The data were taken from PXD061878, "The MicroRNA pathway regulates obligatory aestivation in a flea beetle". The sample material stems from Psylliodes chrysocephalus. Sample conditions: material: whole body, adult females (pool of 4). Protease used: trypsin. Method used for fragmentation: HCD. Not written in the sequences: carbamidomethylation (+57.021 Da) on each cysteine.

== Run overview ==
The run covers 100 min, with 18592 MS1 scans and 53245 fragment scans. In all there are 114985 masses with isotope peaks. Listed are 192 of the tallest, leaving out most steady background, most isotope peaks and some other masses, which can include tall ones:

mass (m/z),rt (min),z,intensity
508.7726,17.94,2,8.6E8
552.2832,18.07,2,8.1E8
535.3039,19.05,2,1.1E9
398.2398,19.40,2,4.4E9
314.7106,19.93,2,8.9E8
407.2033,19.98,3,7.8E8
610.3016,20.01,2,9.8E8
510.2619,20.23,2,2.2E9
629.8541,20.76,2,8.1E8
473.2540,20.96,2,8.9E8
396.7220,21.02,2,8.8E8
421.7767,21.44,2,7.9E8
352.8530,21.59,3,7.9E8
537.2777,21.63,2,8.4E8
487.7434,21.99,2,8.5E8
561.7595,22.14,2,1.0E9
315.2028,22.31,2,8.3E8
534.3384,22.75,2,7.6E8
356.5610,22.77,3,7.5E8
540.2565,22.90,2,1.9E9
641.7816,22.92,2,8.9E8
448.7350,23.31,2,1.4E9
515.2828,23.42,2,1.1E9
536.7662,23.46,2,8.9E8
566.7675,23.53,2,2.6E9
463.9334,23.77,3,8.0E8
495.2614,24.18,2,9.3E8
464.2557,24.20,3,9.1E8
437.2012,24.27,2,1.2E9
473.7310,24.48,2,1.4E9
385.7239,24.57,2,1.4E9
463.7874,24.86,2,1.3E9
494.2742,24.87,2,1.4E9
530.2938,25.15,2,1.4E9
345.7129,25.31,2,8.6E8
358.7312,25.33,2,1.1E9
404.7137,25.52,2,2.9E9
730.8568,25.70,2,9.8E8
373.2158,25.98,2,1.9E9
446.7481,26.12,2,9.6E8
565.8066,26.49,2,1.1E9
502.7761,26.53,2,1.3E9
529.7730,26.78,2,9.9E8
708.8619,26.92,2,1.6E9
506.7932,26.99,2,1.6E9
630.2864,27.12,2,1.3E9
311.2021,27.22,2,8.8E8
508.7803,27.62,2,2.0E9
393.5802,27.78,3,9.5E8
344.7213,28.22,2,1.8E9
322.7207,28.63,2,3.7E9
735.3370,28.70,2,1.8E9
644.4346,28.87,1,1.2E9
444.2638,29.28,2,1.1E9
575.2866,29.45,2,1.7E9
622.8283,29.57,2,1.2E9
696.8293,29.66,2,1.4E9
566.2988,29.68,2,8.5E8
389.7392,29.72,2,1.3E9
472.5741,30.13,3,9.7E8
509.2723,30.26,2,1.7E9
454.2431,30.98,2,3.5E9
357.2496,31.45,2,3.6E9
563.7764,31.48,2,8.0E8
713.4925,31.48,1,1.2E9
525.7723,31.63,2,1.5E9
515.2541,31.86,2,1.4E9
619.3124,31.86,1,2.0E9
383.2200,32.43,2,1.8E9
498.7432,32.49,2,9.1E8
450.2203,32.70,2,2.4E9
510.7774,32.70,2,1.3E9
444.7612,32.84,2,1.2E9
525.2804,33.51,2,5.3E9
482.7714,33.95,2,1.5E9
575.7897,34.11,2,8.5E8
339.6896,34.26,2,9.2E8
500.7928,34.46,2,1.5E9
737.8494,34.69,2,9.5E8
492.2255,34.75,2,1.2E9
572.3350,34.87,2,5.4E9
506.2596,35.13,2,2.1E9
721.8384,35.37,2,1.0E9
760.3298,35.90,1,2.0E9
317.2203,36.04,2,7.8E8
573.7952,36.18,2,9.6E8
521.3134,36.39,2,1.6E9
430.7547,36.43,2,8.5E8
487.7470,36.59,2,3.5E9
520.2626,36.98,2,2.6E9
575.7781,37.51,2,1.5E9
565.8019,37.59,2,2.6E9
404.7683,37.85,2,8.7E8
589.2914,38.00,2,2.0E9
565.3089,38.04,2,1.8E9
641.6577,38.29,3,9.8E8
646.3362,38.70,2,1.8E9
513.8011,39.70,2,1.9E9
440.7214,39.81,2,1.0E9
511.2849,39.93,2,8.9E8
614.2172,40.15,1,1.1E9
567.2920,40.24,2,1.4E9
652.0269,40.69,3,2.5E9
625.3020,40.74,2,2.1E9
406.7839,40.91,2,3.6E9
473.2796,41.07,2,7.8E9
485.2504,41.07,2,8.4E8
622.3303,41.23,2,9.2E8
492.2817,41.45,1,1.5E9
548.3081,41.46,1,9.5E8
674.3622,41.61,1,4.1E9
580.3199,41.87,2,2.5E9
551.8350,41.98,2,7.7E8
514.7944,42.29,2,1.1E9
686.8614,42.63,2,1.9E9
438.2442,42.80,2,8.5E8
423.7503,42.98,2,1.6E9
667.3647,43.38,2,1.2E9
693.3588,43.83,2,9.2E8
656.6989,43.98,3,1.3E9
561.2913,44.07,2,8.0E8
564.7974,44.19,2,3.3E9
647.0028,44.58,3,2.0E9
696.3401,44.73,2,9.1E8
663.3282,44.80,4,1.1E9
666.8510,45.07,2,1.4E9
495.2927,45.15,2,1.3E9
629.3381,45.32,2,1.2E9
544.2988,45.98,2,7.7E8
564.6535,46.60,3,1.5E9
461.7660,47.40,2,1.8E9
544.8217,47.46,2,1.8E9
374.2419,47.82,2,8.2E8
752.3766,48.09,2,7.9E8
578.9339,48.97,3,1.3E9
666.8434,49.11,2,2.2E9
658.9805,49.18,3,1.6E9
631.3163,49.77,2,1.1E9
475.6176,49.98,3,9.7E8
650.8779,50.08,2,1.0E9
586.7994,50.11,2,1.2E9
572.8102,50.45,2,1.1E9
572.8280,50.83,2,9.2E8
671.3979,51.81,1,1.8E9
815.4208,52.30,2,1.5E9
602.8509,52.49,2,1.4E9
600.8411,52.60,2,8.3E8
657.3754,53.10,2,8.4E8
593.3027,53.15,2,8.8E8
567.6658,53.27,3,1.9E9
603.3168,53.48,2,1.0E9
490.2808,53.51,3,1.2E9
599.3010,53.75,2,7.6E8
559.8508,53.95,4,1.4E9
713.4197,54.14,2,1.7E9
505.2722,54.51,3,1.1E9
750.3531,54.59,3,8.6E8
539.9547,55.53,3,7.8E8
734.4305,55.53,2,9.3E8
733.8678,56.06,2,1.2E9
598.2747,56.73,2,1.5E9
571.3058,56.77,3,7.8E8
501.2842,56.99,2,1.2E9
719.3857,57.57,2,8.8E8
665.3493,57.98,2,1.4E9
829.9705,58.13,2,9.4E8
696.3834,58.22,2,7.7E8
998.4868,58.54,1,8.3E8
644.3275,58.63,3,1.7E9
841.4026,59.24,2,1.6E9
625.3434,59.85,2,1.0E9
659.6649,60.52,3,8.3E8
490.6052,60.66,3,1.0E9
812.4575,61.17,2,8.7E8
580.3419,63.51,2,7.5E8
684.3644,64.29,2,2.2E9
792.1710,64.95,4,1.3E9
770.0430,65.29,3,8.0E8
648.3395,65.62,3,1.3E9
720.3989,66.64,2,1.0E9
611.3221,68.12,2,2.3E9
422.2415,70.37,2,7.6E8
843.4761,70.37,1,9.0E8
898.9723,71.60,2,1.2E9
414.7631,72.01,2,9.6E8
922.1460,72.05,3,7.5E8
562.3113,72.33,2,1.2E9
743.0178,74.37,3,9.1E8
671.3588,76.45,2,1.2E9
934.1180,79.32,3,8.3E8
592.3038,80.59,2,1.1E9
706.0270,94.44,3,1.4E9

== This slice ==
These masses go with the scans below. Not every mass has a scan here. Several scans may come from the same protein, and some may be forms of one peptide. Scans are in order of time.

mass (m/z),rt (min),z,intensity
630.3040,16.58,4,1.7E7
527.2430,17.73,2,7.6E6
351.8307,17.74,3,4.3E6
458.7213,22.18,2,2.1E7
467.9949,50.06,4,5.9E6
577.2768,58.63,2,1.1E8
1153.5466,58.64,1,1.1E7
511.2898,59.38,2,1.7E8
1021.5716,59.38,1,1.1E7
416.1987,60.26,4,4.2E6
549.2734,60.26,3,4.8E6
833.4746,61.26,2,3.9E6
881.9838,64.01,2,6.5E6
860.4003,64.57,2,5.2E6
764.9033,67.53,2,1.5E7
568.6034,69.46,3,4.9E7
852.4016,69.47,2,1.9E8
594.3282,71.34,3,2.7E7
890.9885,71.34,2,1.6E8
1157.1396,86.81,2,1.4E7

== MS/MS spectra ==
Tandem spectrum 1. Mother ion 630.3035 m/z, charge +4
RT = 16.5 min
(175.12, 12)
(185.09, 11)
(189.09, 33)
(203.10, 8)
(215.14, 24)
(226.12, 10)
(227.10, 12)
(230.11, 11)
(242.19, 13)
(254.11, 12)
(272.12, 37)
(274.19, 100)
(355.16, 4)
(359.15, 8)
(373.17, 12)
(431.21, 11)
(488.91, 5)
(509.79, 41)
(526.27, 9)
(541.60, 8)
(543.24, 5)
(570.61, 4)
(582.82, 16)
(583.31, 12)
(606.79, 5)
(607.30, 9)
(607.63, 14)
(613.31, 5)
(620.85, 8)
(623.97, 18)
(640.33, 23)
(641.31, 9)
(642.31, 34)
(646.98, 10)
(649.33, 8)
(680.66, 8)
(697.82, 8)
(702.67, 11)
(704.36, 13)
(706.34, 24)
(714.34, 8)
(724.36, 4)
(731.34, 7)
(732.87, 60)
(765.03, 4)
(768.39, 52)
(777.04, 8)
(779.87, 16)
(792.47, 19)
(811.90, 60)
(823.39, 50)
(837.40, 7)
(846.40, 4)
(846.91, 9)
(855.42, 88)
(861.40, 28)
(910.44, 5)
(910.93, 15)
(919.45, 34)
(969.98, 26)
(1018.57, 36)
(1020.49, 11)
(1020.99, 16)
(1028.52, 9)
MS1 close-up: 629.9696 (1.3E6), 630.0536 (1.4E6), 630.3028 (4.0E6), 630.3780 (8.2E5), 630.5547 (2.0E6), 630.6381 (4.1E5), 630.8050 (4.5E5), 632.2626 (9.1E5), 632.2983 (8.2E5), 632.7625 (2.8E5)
Peptide call: STTSTTTQSSAGQDLAHRPSNDVR with an M+1 precursor
Chance of being right: 99%
Competing matches: none
Protein: SHSP domain-containing protein (PSYICH_LOCUS2266, A0A9P0CE44)
Ion assignments: y1 +R at 175.12 | y2 +V at 274.19 | y9++ at 526.27 | y10++ +L at 582.82 | y11++ +D at 640.33 | y12++ +Q at 704.36 | y13++ +G at 732.87 | y13+++ at 488.91 | y14++ +A at 768.39 | y15++ +S at 811.90 | y15+++ at 541.60 | y16++ +S at 855.42 | y16+++ at 570.61 | y17++ +Q at 919.45 | y17+++ at 613.31 | y18++ +T at 969.98 | y18+++ at 646.98 | y19++ +T at 1020.49 | y19+++ at 680.66 | y20+++ +T at 714.34 | y22+++ +TS at 777.04 | b2 +ST at 189.09 | y13-NH3++ at 724.36 | y16-H2O++ at 846.40 | y16-NH3++ at 846.91 | y17-H2O++ at 910.44 | y17-NH3++ at 910.93 | b3-H2O at 272.12 | b4-H2O at 359.15 | internal PS at 185.09 | internal TT at 203.10 | internal TQ at 230.11 | y19++ isotope at 1020.99

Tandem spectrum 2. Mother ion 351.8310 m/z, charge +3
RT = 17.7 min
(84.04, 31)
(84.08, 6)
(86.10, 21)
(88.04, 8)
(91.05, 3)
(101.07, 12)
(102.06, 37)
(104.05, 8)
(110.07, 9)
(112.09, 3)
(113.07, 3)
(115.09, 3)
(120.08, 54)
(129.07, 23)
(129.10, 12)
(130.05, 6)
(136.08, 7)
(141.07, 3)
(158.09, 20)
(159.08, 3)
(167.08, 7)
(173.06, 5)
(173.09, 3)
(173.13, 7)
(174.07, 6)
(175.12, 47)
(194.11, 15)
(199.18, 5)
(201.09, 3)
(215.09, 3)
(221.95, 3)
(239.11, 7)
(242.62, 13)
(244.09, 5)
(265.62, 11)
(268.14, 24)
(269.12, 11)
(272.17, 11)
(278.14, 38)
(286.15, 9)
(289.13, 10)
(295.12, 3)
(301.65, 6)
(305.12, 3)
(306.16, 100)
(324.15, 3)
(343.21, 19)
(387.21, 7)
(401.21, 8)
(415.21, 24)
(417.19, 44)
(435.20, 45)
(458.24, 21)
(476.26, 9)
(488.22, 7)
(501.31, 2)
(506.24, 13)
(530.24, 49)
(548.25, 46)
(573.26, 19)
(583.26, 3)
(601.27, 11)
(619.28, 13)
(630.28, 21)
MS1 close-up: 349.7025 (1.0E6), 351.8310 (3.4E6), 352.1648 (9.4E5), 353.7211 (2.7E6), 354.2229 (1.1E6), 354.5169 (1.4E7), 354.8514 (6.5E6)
Peptide call: ERFDAEMR
Chance of being right: 99%
Competing matches: none
Protein: SHSP domain-containing protein (PSYICH_LOCUS2266, A0A9P0CE44)
Ion assignments: y1 +R at 175.12 | y2 +M at 306.16 | y3 +E at 435.20 | y4 +A at 506.24 | b2 +ER at 286.15 | b4 +FD at 548.25 | b5 +A at 619.28 | y1-NH3 at 158.09 | y2-NH3 at 289.13 | y3-H2O at 417.19 | y4-H2O at 488.22 | b2-H2O at 268.14 | b2-NH3 at 269.12 | b3-H2O at 415.21 | b4-H2O at 530.24 | b4-H2O++ at 265.62 | b5-H2O at 601.27 | a1 at 102.06 | internal AE-CO at 173.09 | internal AE at 201.09 | immonium E-H2O at 84.04 | immonium D at 88.04 | immonium M at 104.05 | immonium R-NH3 at 112.09 | immonium F at 120.08

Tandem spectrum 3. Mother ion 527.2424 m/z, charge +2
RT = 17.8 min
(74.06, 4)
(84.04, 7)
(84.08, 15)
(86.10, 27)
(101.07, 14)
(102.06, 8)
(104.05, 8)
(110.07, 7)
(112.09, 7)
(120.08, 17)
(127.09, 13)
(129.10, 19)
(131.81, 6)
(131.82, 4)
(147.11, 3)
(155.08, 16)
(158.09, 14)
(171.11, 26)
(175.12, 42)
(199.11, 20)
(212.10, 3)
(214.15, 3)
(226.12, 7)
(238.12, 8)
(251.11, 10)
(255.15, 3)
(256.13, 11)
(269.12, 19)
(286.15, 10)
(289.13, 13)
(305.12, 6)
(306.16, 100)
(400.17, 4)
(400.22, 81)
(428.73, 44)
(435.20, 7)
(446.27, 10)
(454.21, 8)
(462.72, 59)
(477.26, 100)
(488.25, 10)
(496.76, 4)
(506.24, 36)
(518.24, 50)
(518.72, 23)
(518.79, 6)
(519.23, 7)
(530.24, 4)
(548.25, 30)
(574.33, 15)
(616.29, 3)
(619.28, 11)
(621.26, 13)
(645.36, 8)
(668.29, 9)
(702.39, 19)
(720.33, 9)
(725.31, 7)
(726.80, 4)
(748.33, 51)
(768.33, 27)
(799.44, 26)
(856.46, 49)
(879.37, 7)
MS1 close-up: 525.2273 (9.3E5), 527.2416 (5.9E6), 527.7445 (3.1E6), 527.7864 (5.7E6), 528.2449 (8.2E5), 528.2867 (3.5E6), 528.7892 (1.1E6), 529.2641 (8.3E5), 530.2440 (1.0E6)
The same neutral mass as scan 2, in a different charge state and at about the same time. Recurring here: scan 2's b2, b4, b5, y1, y2, y3 and y4.
Peptide call: ERFDAEMR
Chance of being right: 99%
Competing matches: none
Protein: SHSP domain-containing protein (PSYICH_LOCUS2266, A0A9P0CE44)
Ion assignments: y1 +R at 175.12 | y2 +M at 306.16 | y3 +E at 435.20 | y4 +A at 506.24 | y5 +D at 621.26 | y6 +F at 768.33 | y7++ +R at 462.72 | b2 +ER at 286.15 | b4 +FD at 548.25 | b5 +A at 619.28 | b6 +E at 748.33 | b7 +M at 879.37 | y1-NH3 at 158.09 | y2-NH3 at 289.13 | y7-NH3++ at 454.21 | b2-NH3 at 269.12 | b4-H2O at 530.24 | a1 at 102.06 | a6 at 720.33 | precursor-H2O++ at 518.24 | immonium E-H2O at 84.04 | immonium M at 104.05 | immonium R-NH3 at 112.09 | immonium F at 120.08
Looks chimeric with: TPGPGAQSALR, charge 2, m/z 527.79; its peaks: b2 at 199.11 | b3 at 256.13 | y4 at 446.27 | y5 at 574.33 | y6 at 645.36 | y7 at 702.39 | y8 at 799.44 | y9 at 856.46

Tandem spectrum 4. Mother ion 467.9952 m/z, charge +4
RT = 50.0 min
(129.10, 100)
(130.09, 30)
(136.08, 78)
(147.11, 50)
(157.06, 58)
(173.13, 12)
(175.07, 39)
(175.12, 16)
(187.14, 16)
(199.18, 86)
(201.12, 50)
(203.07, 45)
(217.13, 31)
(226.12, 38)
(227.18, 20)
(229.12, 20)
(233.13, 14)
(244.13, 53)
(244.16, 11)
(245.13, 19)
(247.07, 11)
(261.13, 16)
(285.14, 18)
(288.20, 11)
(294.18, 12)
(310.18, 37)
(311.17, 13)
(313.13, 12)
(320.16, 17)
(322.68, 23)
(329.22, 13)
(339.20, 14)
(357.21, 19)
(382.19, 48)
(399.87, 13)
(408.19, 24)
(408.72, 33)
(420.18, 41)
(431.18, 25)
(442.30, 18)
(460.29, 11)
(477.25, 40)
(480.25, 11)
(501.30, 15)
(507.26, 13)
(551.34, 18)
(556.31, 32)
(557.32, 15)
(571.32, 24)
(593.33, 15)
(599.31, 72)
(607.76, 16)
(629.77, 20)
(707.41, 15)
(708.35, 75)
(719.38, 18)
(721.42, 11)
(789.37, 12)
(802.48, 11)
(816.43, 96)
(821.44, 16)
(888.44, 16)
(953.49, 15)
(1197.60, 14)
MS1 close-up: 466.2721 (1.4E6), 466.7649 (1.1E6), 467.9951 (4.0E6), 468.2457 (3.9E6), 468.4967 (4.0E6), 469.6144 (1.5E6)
Peptide call: SDIDKIPFHPYFVYK
Chance of being right: 99%
Competing matches: none
Protein: Cytochrome b (cob, A0A3G1GS70)
Ion assignments: y1 +K at 147.11 | y2 +Y at 310.18 | y4 +FV at 556.31 | y5 +Y at 719.38 | y6 +P at 816.43 | y6++ at 408.72 | y7 +H at 953.49 | y7++ at 477.25 | y9 +PF at 1197.60 | y9++ at 599.31 | y9+++ at 399.87 | b2 +SD at 203.07 | b4 +ID at 431.18 | y1-H2O at 129.10 | y1-NH3 at 130.09 | a2 at 175.07 | internal IDK at 357.21 | internal PFH at 382.19 | internal PYF at 408.19 | internal PYFV at 507.26 | internal PFHPYF at 789.37 | immonium Y at 136.08

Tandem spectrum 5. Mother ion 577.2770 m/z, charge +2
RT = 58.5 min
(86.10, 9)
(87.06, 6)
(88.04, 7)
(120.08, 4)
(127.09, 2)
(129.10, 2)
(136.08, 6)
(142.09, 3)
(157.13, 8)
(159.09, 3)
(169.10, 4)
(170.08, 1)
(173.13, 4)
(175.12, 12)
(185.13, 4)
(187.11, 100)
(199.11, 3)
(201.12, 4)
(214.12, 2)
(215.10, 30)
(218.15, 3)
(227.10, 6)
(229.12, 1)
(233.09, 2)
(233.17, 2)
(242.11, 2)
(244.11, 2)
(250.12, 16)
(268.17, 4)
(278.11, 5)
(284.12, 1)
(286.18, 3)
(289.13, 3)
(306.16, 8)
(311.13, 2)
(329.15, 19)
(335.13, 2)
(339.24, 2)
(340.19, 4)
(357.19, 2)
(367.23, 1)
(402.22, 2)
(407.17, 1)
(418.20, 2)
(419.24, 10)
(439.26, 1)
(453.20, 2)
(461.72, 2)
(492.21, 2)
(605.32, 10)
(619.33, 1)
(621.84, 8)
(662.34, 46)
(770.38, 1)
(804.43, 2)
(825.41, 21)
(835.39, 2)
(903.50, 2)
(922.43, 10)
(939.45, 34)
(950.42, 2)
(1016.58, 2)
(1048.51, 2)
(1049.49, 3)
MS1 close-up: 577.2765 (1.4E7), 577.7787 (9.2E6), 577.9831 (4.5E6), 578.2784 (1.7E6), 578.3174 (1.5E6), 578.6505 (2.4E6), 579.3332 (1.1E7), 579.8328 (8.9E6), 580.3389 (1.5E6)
Peptide call: DVNYGWLMR
Chance of being right: 99%
Competing matches: none
Protein: Cytochrome b (cob, A0A3G1GS70)
Ion assignments: y1 +R at 175.12 | y2 +M at 306.16 | y3 +L at 419.24 | y4 +W at 605.32 | y5 +G at 662.34 | y6 +Y at 825.41 | y7 +N at 939.45 | b2 +DV at 215.10 | b3 +N at 329.15 | b4 +Y at 492.21 | y2-NH3 at 289.13 | y3-NH3 at 402.22 | y7-NH3 at 922.43 | y7-NH3++ at 461.72 | b3-H2O at 311.13 | a1 at 88.04 | a2 at 187.11 | internal VN at 214.12 | internal GW at 244.11 | internal NY-CO at 250.12 | internal NY at 278.11 | internal NYG at 335.13 | internal GWL at 357.19 | internal YGW at 407.17 | immonium L/I at 86.10 | immonium N at 87.06 | immonium Y at 136.08 | immonium W at 159.09

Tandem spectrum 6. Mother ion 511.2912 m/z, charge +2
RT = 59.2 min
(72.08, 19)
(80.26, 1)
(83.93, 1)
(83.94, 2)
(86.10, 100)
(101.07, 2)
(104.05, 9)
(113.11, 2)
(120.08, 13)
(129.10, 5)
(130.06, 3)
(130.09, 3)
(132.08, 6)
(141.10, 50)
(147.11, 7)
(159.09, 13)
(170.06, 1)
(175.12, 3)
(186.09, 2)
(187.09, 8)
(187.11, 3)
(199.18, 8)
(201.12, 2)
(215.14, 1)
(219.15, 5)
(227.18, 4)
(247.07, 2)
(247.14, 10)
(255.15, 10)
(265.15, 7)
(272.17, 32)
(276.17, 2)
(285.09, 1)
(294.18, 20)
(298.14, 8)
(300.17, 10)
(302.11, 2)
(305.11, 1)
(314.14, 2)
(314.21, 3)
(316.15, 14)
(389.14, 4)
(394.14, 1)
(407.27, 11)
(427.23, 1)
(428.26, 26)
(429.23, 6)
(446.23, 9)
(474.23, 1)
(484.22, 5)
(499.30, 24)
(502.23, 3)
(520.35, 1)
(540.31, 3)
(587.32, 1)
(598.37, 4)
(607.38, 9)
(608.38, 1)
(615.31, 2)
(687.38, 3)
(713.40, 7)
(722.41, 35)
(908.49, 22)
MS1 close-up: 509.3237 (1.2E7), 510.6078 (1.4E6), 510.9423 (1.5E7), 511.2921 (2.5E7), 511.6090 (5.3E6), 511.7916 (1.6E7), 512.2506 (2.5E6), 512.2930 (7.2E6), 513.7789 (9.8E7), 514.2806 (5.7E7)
Peptide call: IWDSIIFK
Chance of being right: 99%
Competing matches: none
Protein: Cytochrome b (cob, A0A3G1GS70)
Ion assignments: y1 +K at 147.11 | y2 +F at 294.18 | y3 +I at 407.27 | y4 +I at 520.35 | y5 +S at 607.38 | y6 +D at 722.41 | y7 +W at 908.49 | b2 +IW at 300.17 | b4 +DS at 502.23 | b5 +I at 615.31 | y1-H2O at 129.10 | y1-NH3 at 130.09 | y2-H2O at 276.17 | y7-NH3++ at 446.23 | b4-H2O at 484.22 | a2 at 272.17 | a4 at 474.23 | a5 at 587.32 | internal SI at 201.12 | internal DSI-H2O at 298.14 | internal WD at 302.11 | internal SII at 314.21 | internal DSI at 316.15 | internal WDS at 389.14 | internal DSII at 429.23 | immonium L/I at 86.10 | immonium F at 120.08 | immonium W at 159.09
Looks chimeric with: LIGQQFMDVAGVPR, charge 3, m/z 510.94; its peaks: y1 at 175.12 | b2 at 227.18 | y4 at 428.26 | y5 at 499.30 | y6 at 598.37 | b6 at 687.38 | y7 at 713.40

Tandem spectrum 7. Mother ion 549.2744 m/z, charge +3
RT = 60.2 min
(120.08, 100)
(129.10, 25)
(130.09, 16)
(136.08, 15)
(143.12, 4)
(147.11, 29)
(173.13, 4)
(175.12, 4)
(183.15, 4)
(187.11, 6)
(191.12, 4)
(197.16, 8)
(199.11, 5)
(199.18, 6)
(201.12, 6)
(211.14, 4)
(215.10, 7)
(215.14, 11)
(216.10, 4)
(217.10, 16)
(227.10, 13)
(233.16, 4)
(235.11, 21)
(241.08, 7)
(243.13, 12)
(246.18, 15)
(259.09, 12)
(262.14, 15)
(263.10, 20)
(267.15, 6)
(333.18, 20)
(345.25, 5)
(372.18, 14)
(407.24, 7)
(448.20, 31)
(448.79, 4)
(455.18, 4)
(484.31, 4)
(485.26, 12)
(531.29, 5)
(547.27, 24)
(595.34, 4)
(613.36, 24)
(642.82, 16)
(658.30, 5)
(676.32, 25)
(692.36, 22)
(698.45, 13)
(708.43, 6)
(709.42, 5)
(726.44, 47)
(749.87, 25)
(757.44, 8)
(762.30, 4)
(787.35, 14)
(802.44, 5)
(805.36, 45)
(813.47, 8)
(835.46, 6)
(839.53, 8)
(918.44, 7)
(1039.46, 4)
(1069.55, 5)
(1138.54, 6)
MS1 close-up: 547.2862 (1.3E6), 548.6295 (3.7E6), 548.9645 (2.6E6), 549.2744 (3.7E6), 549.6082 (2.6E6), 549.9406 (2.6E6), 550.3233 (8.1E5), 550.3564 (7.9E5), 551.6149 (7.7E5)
Peptide call: no peptide assigned

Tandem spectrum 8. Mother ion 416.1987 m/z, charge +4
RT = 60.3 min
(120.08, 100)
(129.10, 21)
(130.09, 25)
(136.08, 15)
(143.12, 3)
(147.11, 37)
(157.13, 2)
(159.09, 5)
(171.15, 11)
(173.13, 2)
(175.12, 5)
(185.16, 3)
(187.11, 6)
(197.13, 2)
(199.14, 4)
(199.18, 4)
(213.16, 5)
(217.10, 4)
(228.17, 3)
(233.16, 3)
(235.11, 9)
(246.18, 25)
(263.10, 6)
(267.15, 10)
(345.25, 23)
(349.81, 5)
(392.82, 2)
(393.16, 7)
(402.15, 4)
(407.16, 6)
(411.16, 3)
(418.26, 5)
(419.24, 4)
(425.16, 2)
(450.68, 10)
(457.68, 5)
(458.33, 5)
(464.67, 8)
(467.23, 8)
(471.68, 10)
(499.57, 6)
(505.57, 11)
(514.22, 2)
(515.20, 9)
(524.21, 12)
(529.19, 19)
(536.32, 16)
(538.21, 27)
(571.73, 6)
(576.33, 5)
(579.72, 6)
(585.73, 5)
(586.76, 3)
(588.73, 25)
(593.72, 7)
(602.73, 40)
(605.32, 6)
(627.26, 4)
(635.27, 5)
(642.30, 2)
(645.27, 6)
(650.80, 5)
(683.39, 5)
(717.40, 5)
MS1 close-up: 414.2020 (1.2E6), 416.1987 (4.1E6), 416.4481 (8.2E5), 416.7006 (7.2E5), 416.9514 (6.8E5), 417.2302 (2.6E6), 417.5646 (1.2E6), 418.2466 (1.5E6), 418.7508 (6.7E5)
Peptide call: FDVSQYAPEEIVVK and a calcium ion in place of two protons (+37.947 Da), position not fixed by the fragments
Chance of being right: 40%
Competing matches: something else - 60%
Protein: SHSP domain-containing protein (PSYICH_LOCUS2266, A0A9P0CE44), if the peptide is right
Ion assignments: y1 +K at 147.11 | y2 +V at 246.18 | y3 +V at 345.25 | y3++ at 173.13 | y4 +I at 458.33 | y11++ at 650.80 | b2 +FD at 263.10 | y1-H2O at 129.10 | y1-NH3 at 130.09 | y2-H2O at 228.17 | y11-NH3++ at 642.30 | a2 at 235.11 | immonium F at 120.08 | immonium Y at 136.08

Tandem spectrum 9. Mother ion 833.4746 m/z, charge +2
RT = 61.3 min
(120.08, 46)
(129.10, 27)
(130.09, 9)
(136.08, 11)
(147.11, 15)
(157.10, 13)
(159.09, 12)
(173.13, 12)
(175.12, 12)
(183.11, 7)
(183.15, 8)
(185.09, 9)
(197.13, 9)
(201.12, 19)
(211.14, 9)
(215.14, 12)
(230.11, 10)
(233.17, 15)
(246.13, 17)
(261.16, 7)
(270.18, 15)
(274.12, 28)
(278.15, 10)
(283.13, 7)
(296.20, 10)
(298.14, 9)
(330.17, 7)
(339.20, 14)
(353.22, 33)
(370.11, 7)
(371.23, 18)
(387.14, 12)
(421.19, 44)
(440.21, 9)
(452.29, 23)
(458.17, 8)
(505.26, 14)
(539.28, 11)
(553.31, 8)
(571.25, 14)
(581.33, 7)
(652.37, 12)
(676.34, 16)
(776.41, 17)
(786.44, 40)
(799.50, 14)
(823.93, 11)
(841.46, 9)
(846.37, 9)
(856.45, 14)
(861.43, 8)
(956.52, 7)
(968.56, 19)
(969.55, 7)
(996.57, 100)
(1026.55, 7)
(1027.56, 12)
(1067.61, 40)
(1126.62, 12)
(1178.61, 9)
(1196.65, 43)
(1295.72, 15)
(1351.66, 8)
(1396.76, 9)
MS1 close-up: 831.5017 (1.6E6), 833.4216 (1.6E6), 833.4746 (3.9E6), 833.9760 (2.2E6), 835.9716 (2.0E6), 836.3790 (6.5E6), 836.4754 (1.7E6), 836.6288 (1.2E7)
Peptide call: GVLTVEAPLPAITAGEK
Chance of being right: 99%
Competing matches: none
Protein: SHSP domain-containing protein (PSYICH_LOCUS2266, A0A9P0CE44)
Ion assignments: y1 +K at 147.11 | y5 at 505.26 | y8 +PAI at 786.44 | y10 +PL at 996.57 | y11 +A at 1067.61 | y12 +E at 1196.65 | y13 +V at 1295.72 | y14 +T at 1396.76 | b2 +GV at 157.10 | b3 +L at 270.18 | b4 +T at 371.23 | y1-NH3 at 130.09 | b4-H2O at 353.22 | b5-H2O at 452.29 | b6-H2O at 581.33 | b7-H2O at 652.37 | a2 at 129.10 | internal TV-CO at 173.13 | internal TV-H2O at 183.11 | internal PL-CO at 183.15 | internal LT-H2O at 197.13 | internal TV at 201.12 | internal PL at 211.14 | internal LT at 215.14 | internal TAG at 230.11 | internal EAP at 298.14 | internal TVE at 330.17

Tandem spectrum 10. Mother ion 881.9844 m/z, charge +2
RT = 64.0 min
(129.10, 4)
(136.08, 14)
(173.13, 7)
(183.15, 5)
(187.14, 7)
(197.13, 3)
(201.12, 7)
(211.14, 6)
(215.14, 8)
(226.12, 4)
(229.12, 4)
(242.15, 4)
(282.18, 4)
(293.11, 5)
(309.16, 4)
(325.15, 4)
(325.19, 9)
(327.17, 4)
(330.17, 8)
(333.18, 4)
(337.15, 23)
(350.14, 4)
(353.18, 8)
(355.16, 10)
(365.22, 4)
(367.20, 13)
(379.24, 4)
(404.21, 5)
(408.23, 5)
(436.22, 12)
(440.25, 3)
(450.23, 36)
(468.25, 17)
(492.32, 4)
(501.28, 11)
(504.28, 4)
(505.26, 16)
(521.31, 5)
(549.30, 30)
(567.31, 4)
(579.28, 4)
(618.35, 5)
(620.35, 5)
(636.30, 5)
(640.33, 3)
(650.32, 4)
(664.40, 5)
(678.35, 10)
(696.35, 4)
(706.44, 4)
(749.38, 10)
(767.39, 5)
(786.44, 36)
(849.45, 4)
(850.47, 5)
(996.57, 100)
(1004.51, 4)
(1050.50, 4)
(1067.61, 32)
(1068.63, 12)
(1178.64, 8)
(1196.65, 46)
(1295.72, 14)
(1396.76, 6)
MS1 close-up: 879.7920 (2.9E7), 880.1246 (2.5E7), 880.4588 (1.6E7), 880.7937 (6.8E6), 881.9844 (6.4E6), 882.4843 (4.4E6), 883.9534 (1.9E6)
Compared with scan 9, the neutral mass is about 97.02 Da heavier. Recurring here: that scan's y5, y8, y10, y11, y12, y13 and y14. Moved by the same mass: scan 9's b3 to 367.20 (b4 here), b4 to 468.25 (b5 here).
Peptide call: D[Dehydrated]GVLTVEAPLPAITAGEK
Chance of being right: 85%
Competing matches: something else - 15%
Protein: SHSP domain-containing protein (PSYICH_LOCUS2266, A0A9P0CE44)
Ion assignments: y3 +GEK at 333.18 | y4 +A at 404.21 | y5 +T at 505.26 | y6 +I at 618.35 | y8 +PA at 786.44 | y10 +PL at 996.57 | y11 +A at 1067.61 | y12 +E at 1196.65 | y13 +V at 1295.72 | y14 +T at 1396.76 | b4 at 367.20 | b5 +T at 468.25 | b6 +V at 567.31 | b7 +E at 696.35 | b8 +A at 767.39 | y1-H2O at 129.10 | y12-H2O at 1178.64 | b5-H2O at 450.23 | b6-H2O at 549.30 | b7-H2O at 678.35 | b8-H2O at 749.38 | a3 at 226.12 | a5 at 440.25 | internal TV-CO at 173.13 | internal PL-CO at 183.15 | internal LT-CO at 187.14 | internal LT-H2O at 197.13 | internal TV at 201.12 | internal PL at 211.14 | internal LT at 215.14 | internal VE at 229.12 | internal APL at 282.18 | internal TVE at 330.17 | internal APLP at 379.24 | internal PLPAI at 492.32

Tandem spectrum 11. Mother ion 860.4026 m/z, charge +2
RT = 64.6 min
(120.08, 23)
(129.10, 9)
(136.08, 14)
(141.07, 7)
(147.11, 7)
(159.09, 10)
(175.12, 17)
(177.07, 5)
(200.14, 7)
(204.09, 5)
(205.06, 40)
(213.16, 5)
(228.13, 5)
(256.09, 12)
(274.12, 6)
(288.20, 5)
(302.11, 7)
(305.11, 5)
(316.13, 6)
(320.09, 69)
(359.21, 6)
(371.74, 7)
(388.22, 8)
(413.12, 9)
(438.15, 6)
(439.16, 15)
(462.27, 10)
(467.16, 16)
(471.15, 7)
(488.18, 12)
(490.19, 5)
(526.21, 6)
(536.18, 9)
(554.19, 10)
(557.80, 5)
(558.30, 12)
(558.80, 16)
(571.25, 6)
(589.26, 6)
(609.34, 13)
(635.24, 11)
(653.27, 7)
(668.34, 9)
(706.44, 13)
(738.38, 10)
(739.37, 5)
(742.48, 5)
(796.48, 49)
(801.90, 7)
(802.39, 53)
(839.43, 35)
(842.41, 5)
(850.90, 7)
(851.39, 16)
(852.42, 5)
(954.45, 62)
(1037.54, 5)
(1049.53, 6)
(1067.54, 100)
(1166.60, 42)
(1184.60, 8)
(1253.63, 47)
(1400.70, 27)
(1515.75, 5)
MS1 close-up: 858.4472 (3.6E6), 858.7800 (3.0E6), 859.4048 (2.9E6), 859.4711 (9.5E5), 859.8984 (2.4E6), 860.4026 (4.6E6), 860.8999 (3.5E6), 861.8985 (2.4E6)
Peptide call: M[Oxidation]GDFSVIDTEFSSIR
Chance of being right: 99%
Competing matches: none
Protein: SHSP domain-containing protein (PSYICH_LOCUS2266, A0A9P0CE44)
Ion assignments: y1 +R at 175.12 | y2 +I at 288.20 | y4 +SS at 462.27 | y5 +F at 609.34 | y6 +E at 738.38 | y7 +T at 839.43 | y8 +D at 954.45 | y9 +I at 1067.54 | y10 +V at 1166.60 | y11 +S at 1253.63 | y12 +F at 1400.70 | b2 +M[Oxidation]G at 205.06 | b3 +D at 320.09 | b4 +F at 467.16 | b5 +S at 554.19 | b6 +V at 653.27 | y9-H2O at 1049.53 | b2-CH4SO at 141.07 | b3-CH4SO at 256.09 | b5-CH4SO at 490.19 | b5-H2O at 536.18 | b6-CH4SO at 589.26 | b6-H2O at 635.24 | a2 at 177.07 | a4 at 439.16 | precursor-H2O++ at 851.39 | internal VI at 213.16 | immonium F at 120.08

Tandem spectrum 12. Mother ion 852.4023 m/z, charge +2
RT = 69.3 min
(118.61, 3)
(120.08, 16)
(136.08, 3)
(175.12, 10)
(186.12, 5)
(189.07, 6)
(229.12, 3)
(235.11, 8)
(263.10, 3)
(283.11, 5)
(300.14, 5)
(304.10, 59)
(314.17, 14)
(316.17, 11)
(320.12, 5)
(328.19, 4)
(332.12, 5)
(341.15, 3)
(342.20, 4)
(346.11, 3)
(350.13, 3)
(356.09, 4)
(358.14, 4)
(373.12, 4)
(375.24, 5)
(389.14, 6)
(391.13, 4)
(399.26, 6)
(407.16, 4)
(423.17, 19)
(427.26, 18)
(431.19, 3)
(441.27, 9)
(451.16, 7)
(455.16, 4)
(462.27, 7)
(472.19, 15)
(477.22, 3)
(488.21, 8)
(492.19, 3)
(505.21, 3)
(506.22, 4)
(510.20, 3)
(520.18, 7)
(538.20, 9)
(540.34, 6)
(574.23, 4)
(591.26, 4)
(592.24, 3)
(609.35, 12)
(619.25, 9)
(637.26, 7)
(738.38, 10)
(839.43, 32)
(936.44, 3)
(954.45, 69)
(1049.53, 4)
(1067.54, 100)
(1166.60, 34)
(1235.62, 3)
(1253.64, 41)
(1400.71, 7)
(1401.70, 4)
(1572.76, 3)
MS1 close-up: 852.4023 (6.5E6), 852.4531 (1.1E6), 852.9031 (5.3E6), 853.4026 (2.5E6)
Relative to scan 11, the neutral mass is about 16.00 Da lighter. The peaks in common include scan 11's y4, y6, y7, y8, y9, y10, y11 and y12. Moved by the same mass: scan 11's b2 to 189.07, b3 to 304.10, b4 to 451.16, b5 to 538.20, b6 to 637.26.
Peptide call: MGDFSVIDTEFSSIR
Chance of being right: 99%
Competing matches: none
Protein: SHSP domain-containing protein (PSYICH_LOCUS2266, A0A9P0CE44)
Ion assignments: y1 +R at 175.12 | y3 +SI at 375.24 | y4 +S at 462.27 | y6 +EF at 738.38 | y7 +T at 839.43 | y8 +D at 954.45 | y9 +I at 1067.54 | y10 +V at 1166.60 | y11 +S at 1253.64 | y12 +F at 1400.71 | y14 +GD at 1572.76 | b2 +MG at 189.07 | b3 +D at 304.10 | b4 +F at 451.16 | b5 +S at 538.20 | b6 +V at 637.26 | y8-H2O at 936.44 | y9-H2O at 1049.53 | y11-H2O at 1235.62 | b5-H2O at 520.18 | b6-H2O at 619.25 | a4 at 423.17 | a5 at 510.20 | internal ID at 229.12 | internal FS at 235.11 | internal DF at 263.10 | internal GDF at 320.12 | internal VID at 328.19 | internal DFS-H2O at 332.12 | internal DFS at 350.13 | internal GDFS at 407.16 | immonium F at 120.08

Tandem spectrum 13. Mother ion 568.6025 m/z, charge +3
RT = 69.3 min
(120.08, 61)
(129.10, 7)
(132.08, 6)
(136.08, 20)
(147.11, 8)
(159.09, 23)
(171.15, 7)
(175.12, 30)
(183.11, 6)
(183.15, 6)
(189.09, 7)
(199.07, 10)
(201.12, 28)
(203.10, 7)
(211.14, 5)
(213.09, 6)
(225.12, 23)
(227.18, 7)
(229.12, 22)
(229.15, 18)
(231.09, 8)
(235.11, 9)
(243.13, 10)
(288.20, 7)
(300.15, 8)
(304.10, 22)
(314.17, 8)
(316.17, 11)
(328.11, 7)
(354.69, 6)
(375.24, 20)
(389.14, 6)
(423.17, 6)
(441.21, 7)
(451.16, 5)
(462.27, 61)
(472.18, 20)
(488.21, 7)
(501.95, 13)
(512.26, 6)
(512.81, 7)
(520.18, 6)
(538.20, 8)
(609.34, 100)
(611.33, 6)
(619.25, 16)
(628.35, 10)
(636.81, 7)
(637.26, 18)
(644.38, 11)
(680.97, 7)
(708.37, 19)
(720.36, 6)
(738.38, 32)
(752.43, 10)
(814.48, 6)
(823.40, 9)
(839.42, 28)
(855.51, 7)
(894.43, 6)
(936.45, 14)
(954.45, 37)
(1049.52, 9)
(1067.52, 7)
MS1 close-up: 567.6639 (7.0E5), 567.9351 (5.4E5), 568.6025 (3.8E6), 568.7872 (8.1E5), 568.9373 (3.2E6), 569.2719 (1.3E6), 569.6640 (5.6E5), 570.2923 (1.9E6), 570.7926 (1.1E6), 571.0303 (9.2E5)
The same neutral mass as scan 12, in a different charge state and at about the same time. Recurring here: scan 12's b5, b6, y1, y3, y4, y6, y7 and y8.
Peptide call: MGDFSVIDTEFSSIR
Chance of being right: 99%
Competing matches: none
Protein: SHSP domain-containing protein (PSYICH_LOCUS2266, A0A9P0CE44)
Ion assignments: y1 +R at 175.12 | y2 +I at 288.20 | y3 +S at 375.24 | y4 +S at 462.27 | y5 +F at 609.34 | y6 +E at 738.38 | y7 +T at 839.42 | y8 +D at 954.45 | b3 +MGD at 304.10 | b4 +F at 451.16 | b5 +S at 538.20 | b6 +V at 637.26 | y6-H2O at 720.36 | y8-H2O at 936.45 | y9-H2O at 1049.52 | b5-H2O at 520.18 | a4 at 423.17 | internal SI-H2O at 183.11 | internal SI at 201.12 | internal ID at 229.12 | internal FS at 235.11 | immonium F at 120.08

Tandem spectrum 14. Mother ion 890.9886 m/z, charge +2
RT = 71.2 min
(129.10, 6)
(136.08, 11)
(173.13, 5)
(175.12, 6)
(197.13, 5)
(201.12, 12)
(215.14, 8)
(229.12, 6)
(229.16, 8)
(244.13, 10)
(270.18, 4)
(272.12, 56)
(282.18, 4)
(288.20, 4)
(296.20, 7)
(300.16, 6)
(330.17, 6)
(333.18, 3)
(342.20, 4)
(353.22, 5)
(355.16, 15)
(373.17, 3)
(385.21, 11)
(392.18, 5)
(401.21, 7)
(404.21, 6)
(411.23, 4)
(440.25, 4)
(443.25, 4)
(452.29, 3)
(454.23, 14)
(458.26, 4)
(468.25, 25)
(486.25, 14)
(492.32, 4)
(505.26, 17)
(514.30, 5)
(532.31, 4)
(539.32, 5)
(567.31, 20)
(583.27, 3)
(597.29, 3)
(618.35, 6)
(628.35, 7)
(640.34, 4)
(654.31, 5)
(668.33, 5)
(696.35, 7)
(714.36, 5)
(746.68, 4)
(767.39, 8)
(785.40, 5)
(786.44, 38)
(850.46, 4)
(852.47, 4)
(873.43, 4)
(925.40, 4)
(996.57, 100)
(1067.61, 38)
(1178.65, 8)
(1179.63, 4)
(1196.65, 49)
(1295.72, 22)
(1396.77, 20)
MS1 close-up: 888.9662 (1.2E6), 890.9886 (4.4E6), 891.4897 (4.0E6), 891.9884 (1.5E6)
Compared with scan 10, this peptide measures about 18.01 Da heavier. Recurring here: scan 10's y5, y6, y8, y10, y11, y12, y13 and y14. Moved by the same mass: scan 10's b4 to 385.21, b5 to 486.25, b7 to 714.36.
Peptide call: DGVLTVEAPLPAITAGEK
Chance of being right: 99%
Competing matches: none
Protein: SHSP domain-containing protein (PSYICH_LOCUS2266, A0A9P0CE44)
Ion assignments: y3 +GEK at 333.18 | y4 +A at 404.21 | y5 +T at 505.26 | y6 +I at 618.35 | y8 +PA at 786.44 | y10 +PL at 996.57 | y11 +A at 1067.61 | y12 +E at 1196.65 | y13 +V at 1295.72 | y14 +T at 1396.77 | b3 +DGV at 272.12 | b4 +L at 385.21 | b5 +T at 486.25 | b7 +VE at 714.36 | y1-H2O at 129.10 | y12-H2O at 1178.65 | y12-NH3 at 1179.63 | b5-H2O at 468.25 | b6-H2O at 567.31 | b7-H2O at 696.35 | b8-H2O at 767.39 | a3 at 244.13 | a5 at 458.26 | internal TV-CO at 173.13 | internal LT-H2O at 197.13 | internal TV at 201.12 | internal LT at 215.14 | internal VE at 229.12 | internal GVL at 270.18 | internal APL at 282.18 | internal VEA at 300.16 | internal TVE at 330.17 | internal EAPL at 411.23 | internal LTVE at 443.25 | internal PLPAI at 492.32

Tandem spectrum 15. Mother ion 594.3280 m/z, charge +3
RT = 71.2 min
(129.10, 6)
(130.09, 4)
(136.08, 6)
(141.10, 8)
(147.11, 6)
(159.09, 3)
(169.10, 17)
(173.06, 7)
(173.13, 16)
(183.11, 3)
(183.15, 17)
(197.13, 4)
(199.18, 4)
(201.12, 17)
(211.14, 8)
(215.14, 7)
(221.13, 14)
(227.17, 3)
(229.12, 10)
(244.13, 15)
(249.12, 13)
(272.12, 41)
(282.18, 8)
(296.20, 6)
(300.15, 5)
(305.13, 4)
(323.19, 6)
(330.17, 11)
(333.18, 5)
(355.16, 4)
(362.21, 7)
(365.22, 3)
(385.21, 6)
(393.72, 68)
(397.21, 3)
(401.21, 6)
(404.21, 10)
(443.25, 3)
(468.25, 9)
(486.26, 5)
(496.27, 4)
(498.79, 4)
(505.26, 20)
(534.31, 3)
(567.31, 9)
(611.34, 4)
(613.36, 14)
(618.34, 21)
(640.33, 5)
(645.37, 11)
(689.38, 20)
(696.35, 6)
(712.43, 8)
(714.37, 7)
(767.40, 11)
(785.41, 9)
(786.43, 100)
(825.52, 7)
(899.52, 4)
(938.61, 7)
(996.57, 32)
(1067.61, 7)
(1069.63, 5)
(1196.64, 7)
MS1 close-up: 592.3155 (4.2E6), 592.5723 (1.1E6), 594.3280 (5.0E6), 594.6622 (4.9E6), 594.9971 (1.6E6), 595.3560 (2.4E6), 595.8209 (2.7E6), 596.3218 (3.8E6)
The same neutral mass as scan 14, at another charge and at about the same time. Recurring here: that scan's y3, y4, y5, y6, y8, y10, y11 and y12.
Peptide call: DGVLTVEAPLPAITAGEK
Chance of being right: 99%
Competing matches: none
Protein: SHSP domain-containing protein (PSYICH_LOCUS2266, A0A9P0CE44)
Ion assignments: y1 +K at 147.11 | y3 +GE at 333.18 | y4 +A at 404.21 | y5 +T at 505.26 | y6 +I at 618.34 | y7 +A at 689.38 | y8 +P at 786.43 | y8++ at 393.72 | y9 +L at 899.52 | y10 +P at 996.57 | y10++ at 498.79 | y11 +A at 1067.61 | y11++ at 534.31 | y12 +E at 1196.64 | b2 +DG at 173.06 | b3 +V at 272.12 | b4 +L at 385.21 | b5 +T at 486.26 | b7 +VE at 714.37 | b8 +A at 785.41 | y1-H2O at 129.10 | y1-NH3 at 130.09 | b5-H2O at 468.25 | b6-H2O at 567.31 | b7-H2O at 696.35 | b8-H2O at 767.40 | a3 at 244.13 | internal AP-CO at 141.10 | internal AP at 169.10 | internal TV-CO at 173.13 | internal TV-H2O at 183.11 | internal PL-CO at 183.15 | internal LT-H2O at 197.13 | internal TV at 201.12 | internal PL at 211.14 | internal LT at 215.14 | internal VE at 229.12 | internal APL at 282.18 | internal VEA at 300.15 | internal TVE at 330.17 | internal VEAP at 397.21 | internal TVEA at 401.21 | internal LTVE at 443.25

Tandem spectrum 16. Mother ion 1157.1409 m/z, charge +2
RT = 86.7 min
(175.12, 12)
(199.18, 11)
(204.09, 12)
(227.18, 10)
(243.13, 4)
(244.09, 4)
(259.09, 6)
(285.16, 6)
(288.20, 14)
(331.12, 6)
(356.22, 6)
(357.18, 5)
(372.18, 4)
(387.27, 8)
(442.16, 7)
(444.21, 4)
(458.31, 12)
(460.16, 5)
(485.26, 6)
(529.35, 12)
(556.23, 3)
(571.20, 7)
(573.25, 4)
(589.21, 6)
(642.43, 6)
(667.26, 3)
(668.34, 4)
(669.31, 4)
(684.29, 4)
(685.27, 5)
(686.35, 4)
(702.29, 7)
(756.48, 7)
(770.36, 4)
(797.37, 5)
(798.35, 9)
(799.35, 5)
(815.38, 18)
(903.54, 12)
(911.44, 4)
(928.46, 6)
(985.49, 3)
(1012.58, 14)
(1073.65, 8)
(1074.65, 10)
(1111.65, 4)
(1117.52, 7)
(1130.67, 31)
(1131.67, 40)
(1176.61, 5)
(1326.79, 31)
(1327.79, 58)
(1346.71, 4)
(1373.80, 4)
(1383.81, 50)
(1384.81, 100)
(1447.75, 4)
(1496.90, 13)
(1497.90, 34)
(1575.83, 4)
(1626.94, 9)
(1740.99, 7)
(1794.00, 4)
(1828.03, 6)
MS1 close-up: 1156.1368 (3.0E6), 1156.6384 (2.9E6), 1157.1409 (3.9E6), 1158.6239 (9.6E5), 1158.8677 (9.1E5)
Peptide call: unidentified

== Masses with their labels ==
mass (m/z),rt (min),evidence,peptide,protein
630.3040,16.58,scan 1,STTSTTTQSSAGQDLAHRPSNDVR with an M+1 precursor,SHSP domain-containing protein (A0A9P0CE44)
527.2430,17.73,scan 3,ERFDAEMR,SHSP domain-containing protein (A0A9P0CE44)
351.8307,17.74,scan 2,ERFDAEMR,SHSP domain-containing protein (A0A9P0CE44)
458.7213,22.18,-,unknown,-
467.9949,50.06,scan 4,SDIDKIPFHPYFVYK,cob
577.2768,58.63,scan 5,DVNYGWLMR,cob
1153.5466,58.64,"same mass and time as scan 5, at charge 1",DVNYGWLMR,cob
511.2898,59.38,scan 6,IWDSIIFK,cob
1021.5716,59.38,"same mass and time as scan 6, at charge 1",IWDSIIFK,cob
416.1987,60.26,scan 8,FDVSQYAPEEIVVK with a calcium ion in place of two protons (+37.947 Da) (unlocalised) (only a guess),"SHSP domain-containing protein (A0A9P0CE44), if the peptide is right"
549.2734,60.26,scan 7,unknown,-
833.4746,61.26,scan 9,GVLTVEAPLPAITAGEK,SHSP domain-containing protein (A0A9P0CE44)
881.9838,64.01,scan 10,D[Dehydrated]GVLTVEAPLPAITAGEK,SHSP domain-containing protein (A0A9P0CE44)
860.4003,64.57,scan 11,M[Oxidation]GDFSVIDTEFSSIR,SHSP domain-containing protein (A0A9P0CE44)
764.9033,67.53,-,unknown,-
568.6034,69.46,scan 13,MGDFSVIDTEFSSIR,SHSP domain-containing protein (A0A9P0CE44)
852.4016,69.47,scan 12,MGDFSVIDTEFSSIR,SHSP domain-containing protein (A0A9P0CE44)
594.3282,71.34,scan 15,DGVLTVEAPLPAITAGEK,SHSP domain-containing protein (A0A9P0CE44)
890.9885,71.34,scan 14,DGVLTVEAPLPAITAGEK,SHSP domain-containing protein (A0A9P0CE44)
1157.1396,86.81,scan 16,unknown,-

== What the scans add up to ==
- Scans 1, 2, 3, 9, 10, 11, 12, 13, 14 and 15: 5 peptides of SHSP domain-containing protein (PSYICH_LOCUS2266, A0A9P0CE44). These scans cover residues 13-35, 59-82 and 166-183 of its 189 residues. Scan 8 may belong here too.
- Scans 4, 5 and 6: 3 peptides of Cytochrome b (cob, A0A3G1GS70). These scans cover residues 69-77, 210-224 and 368-375 of its 375 residues.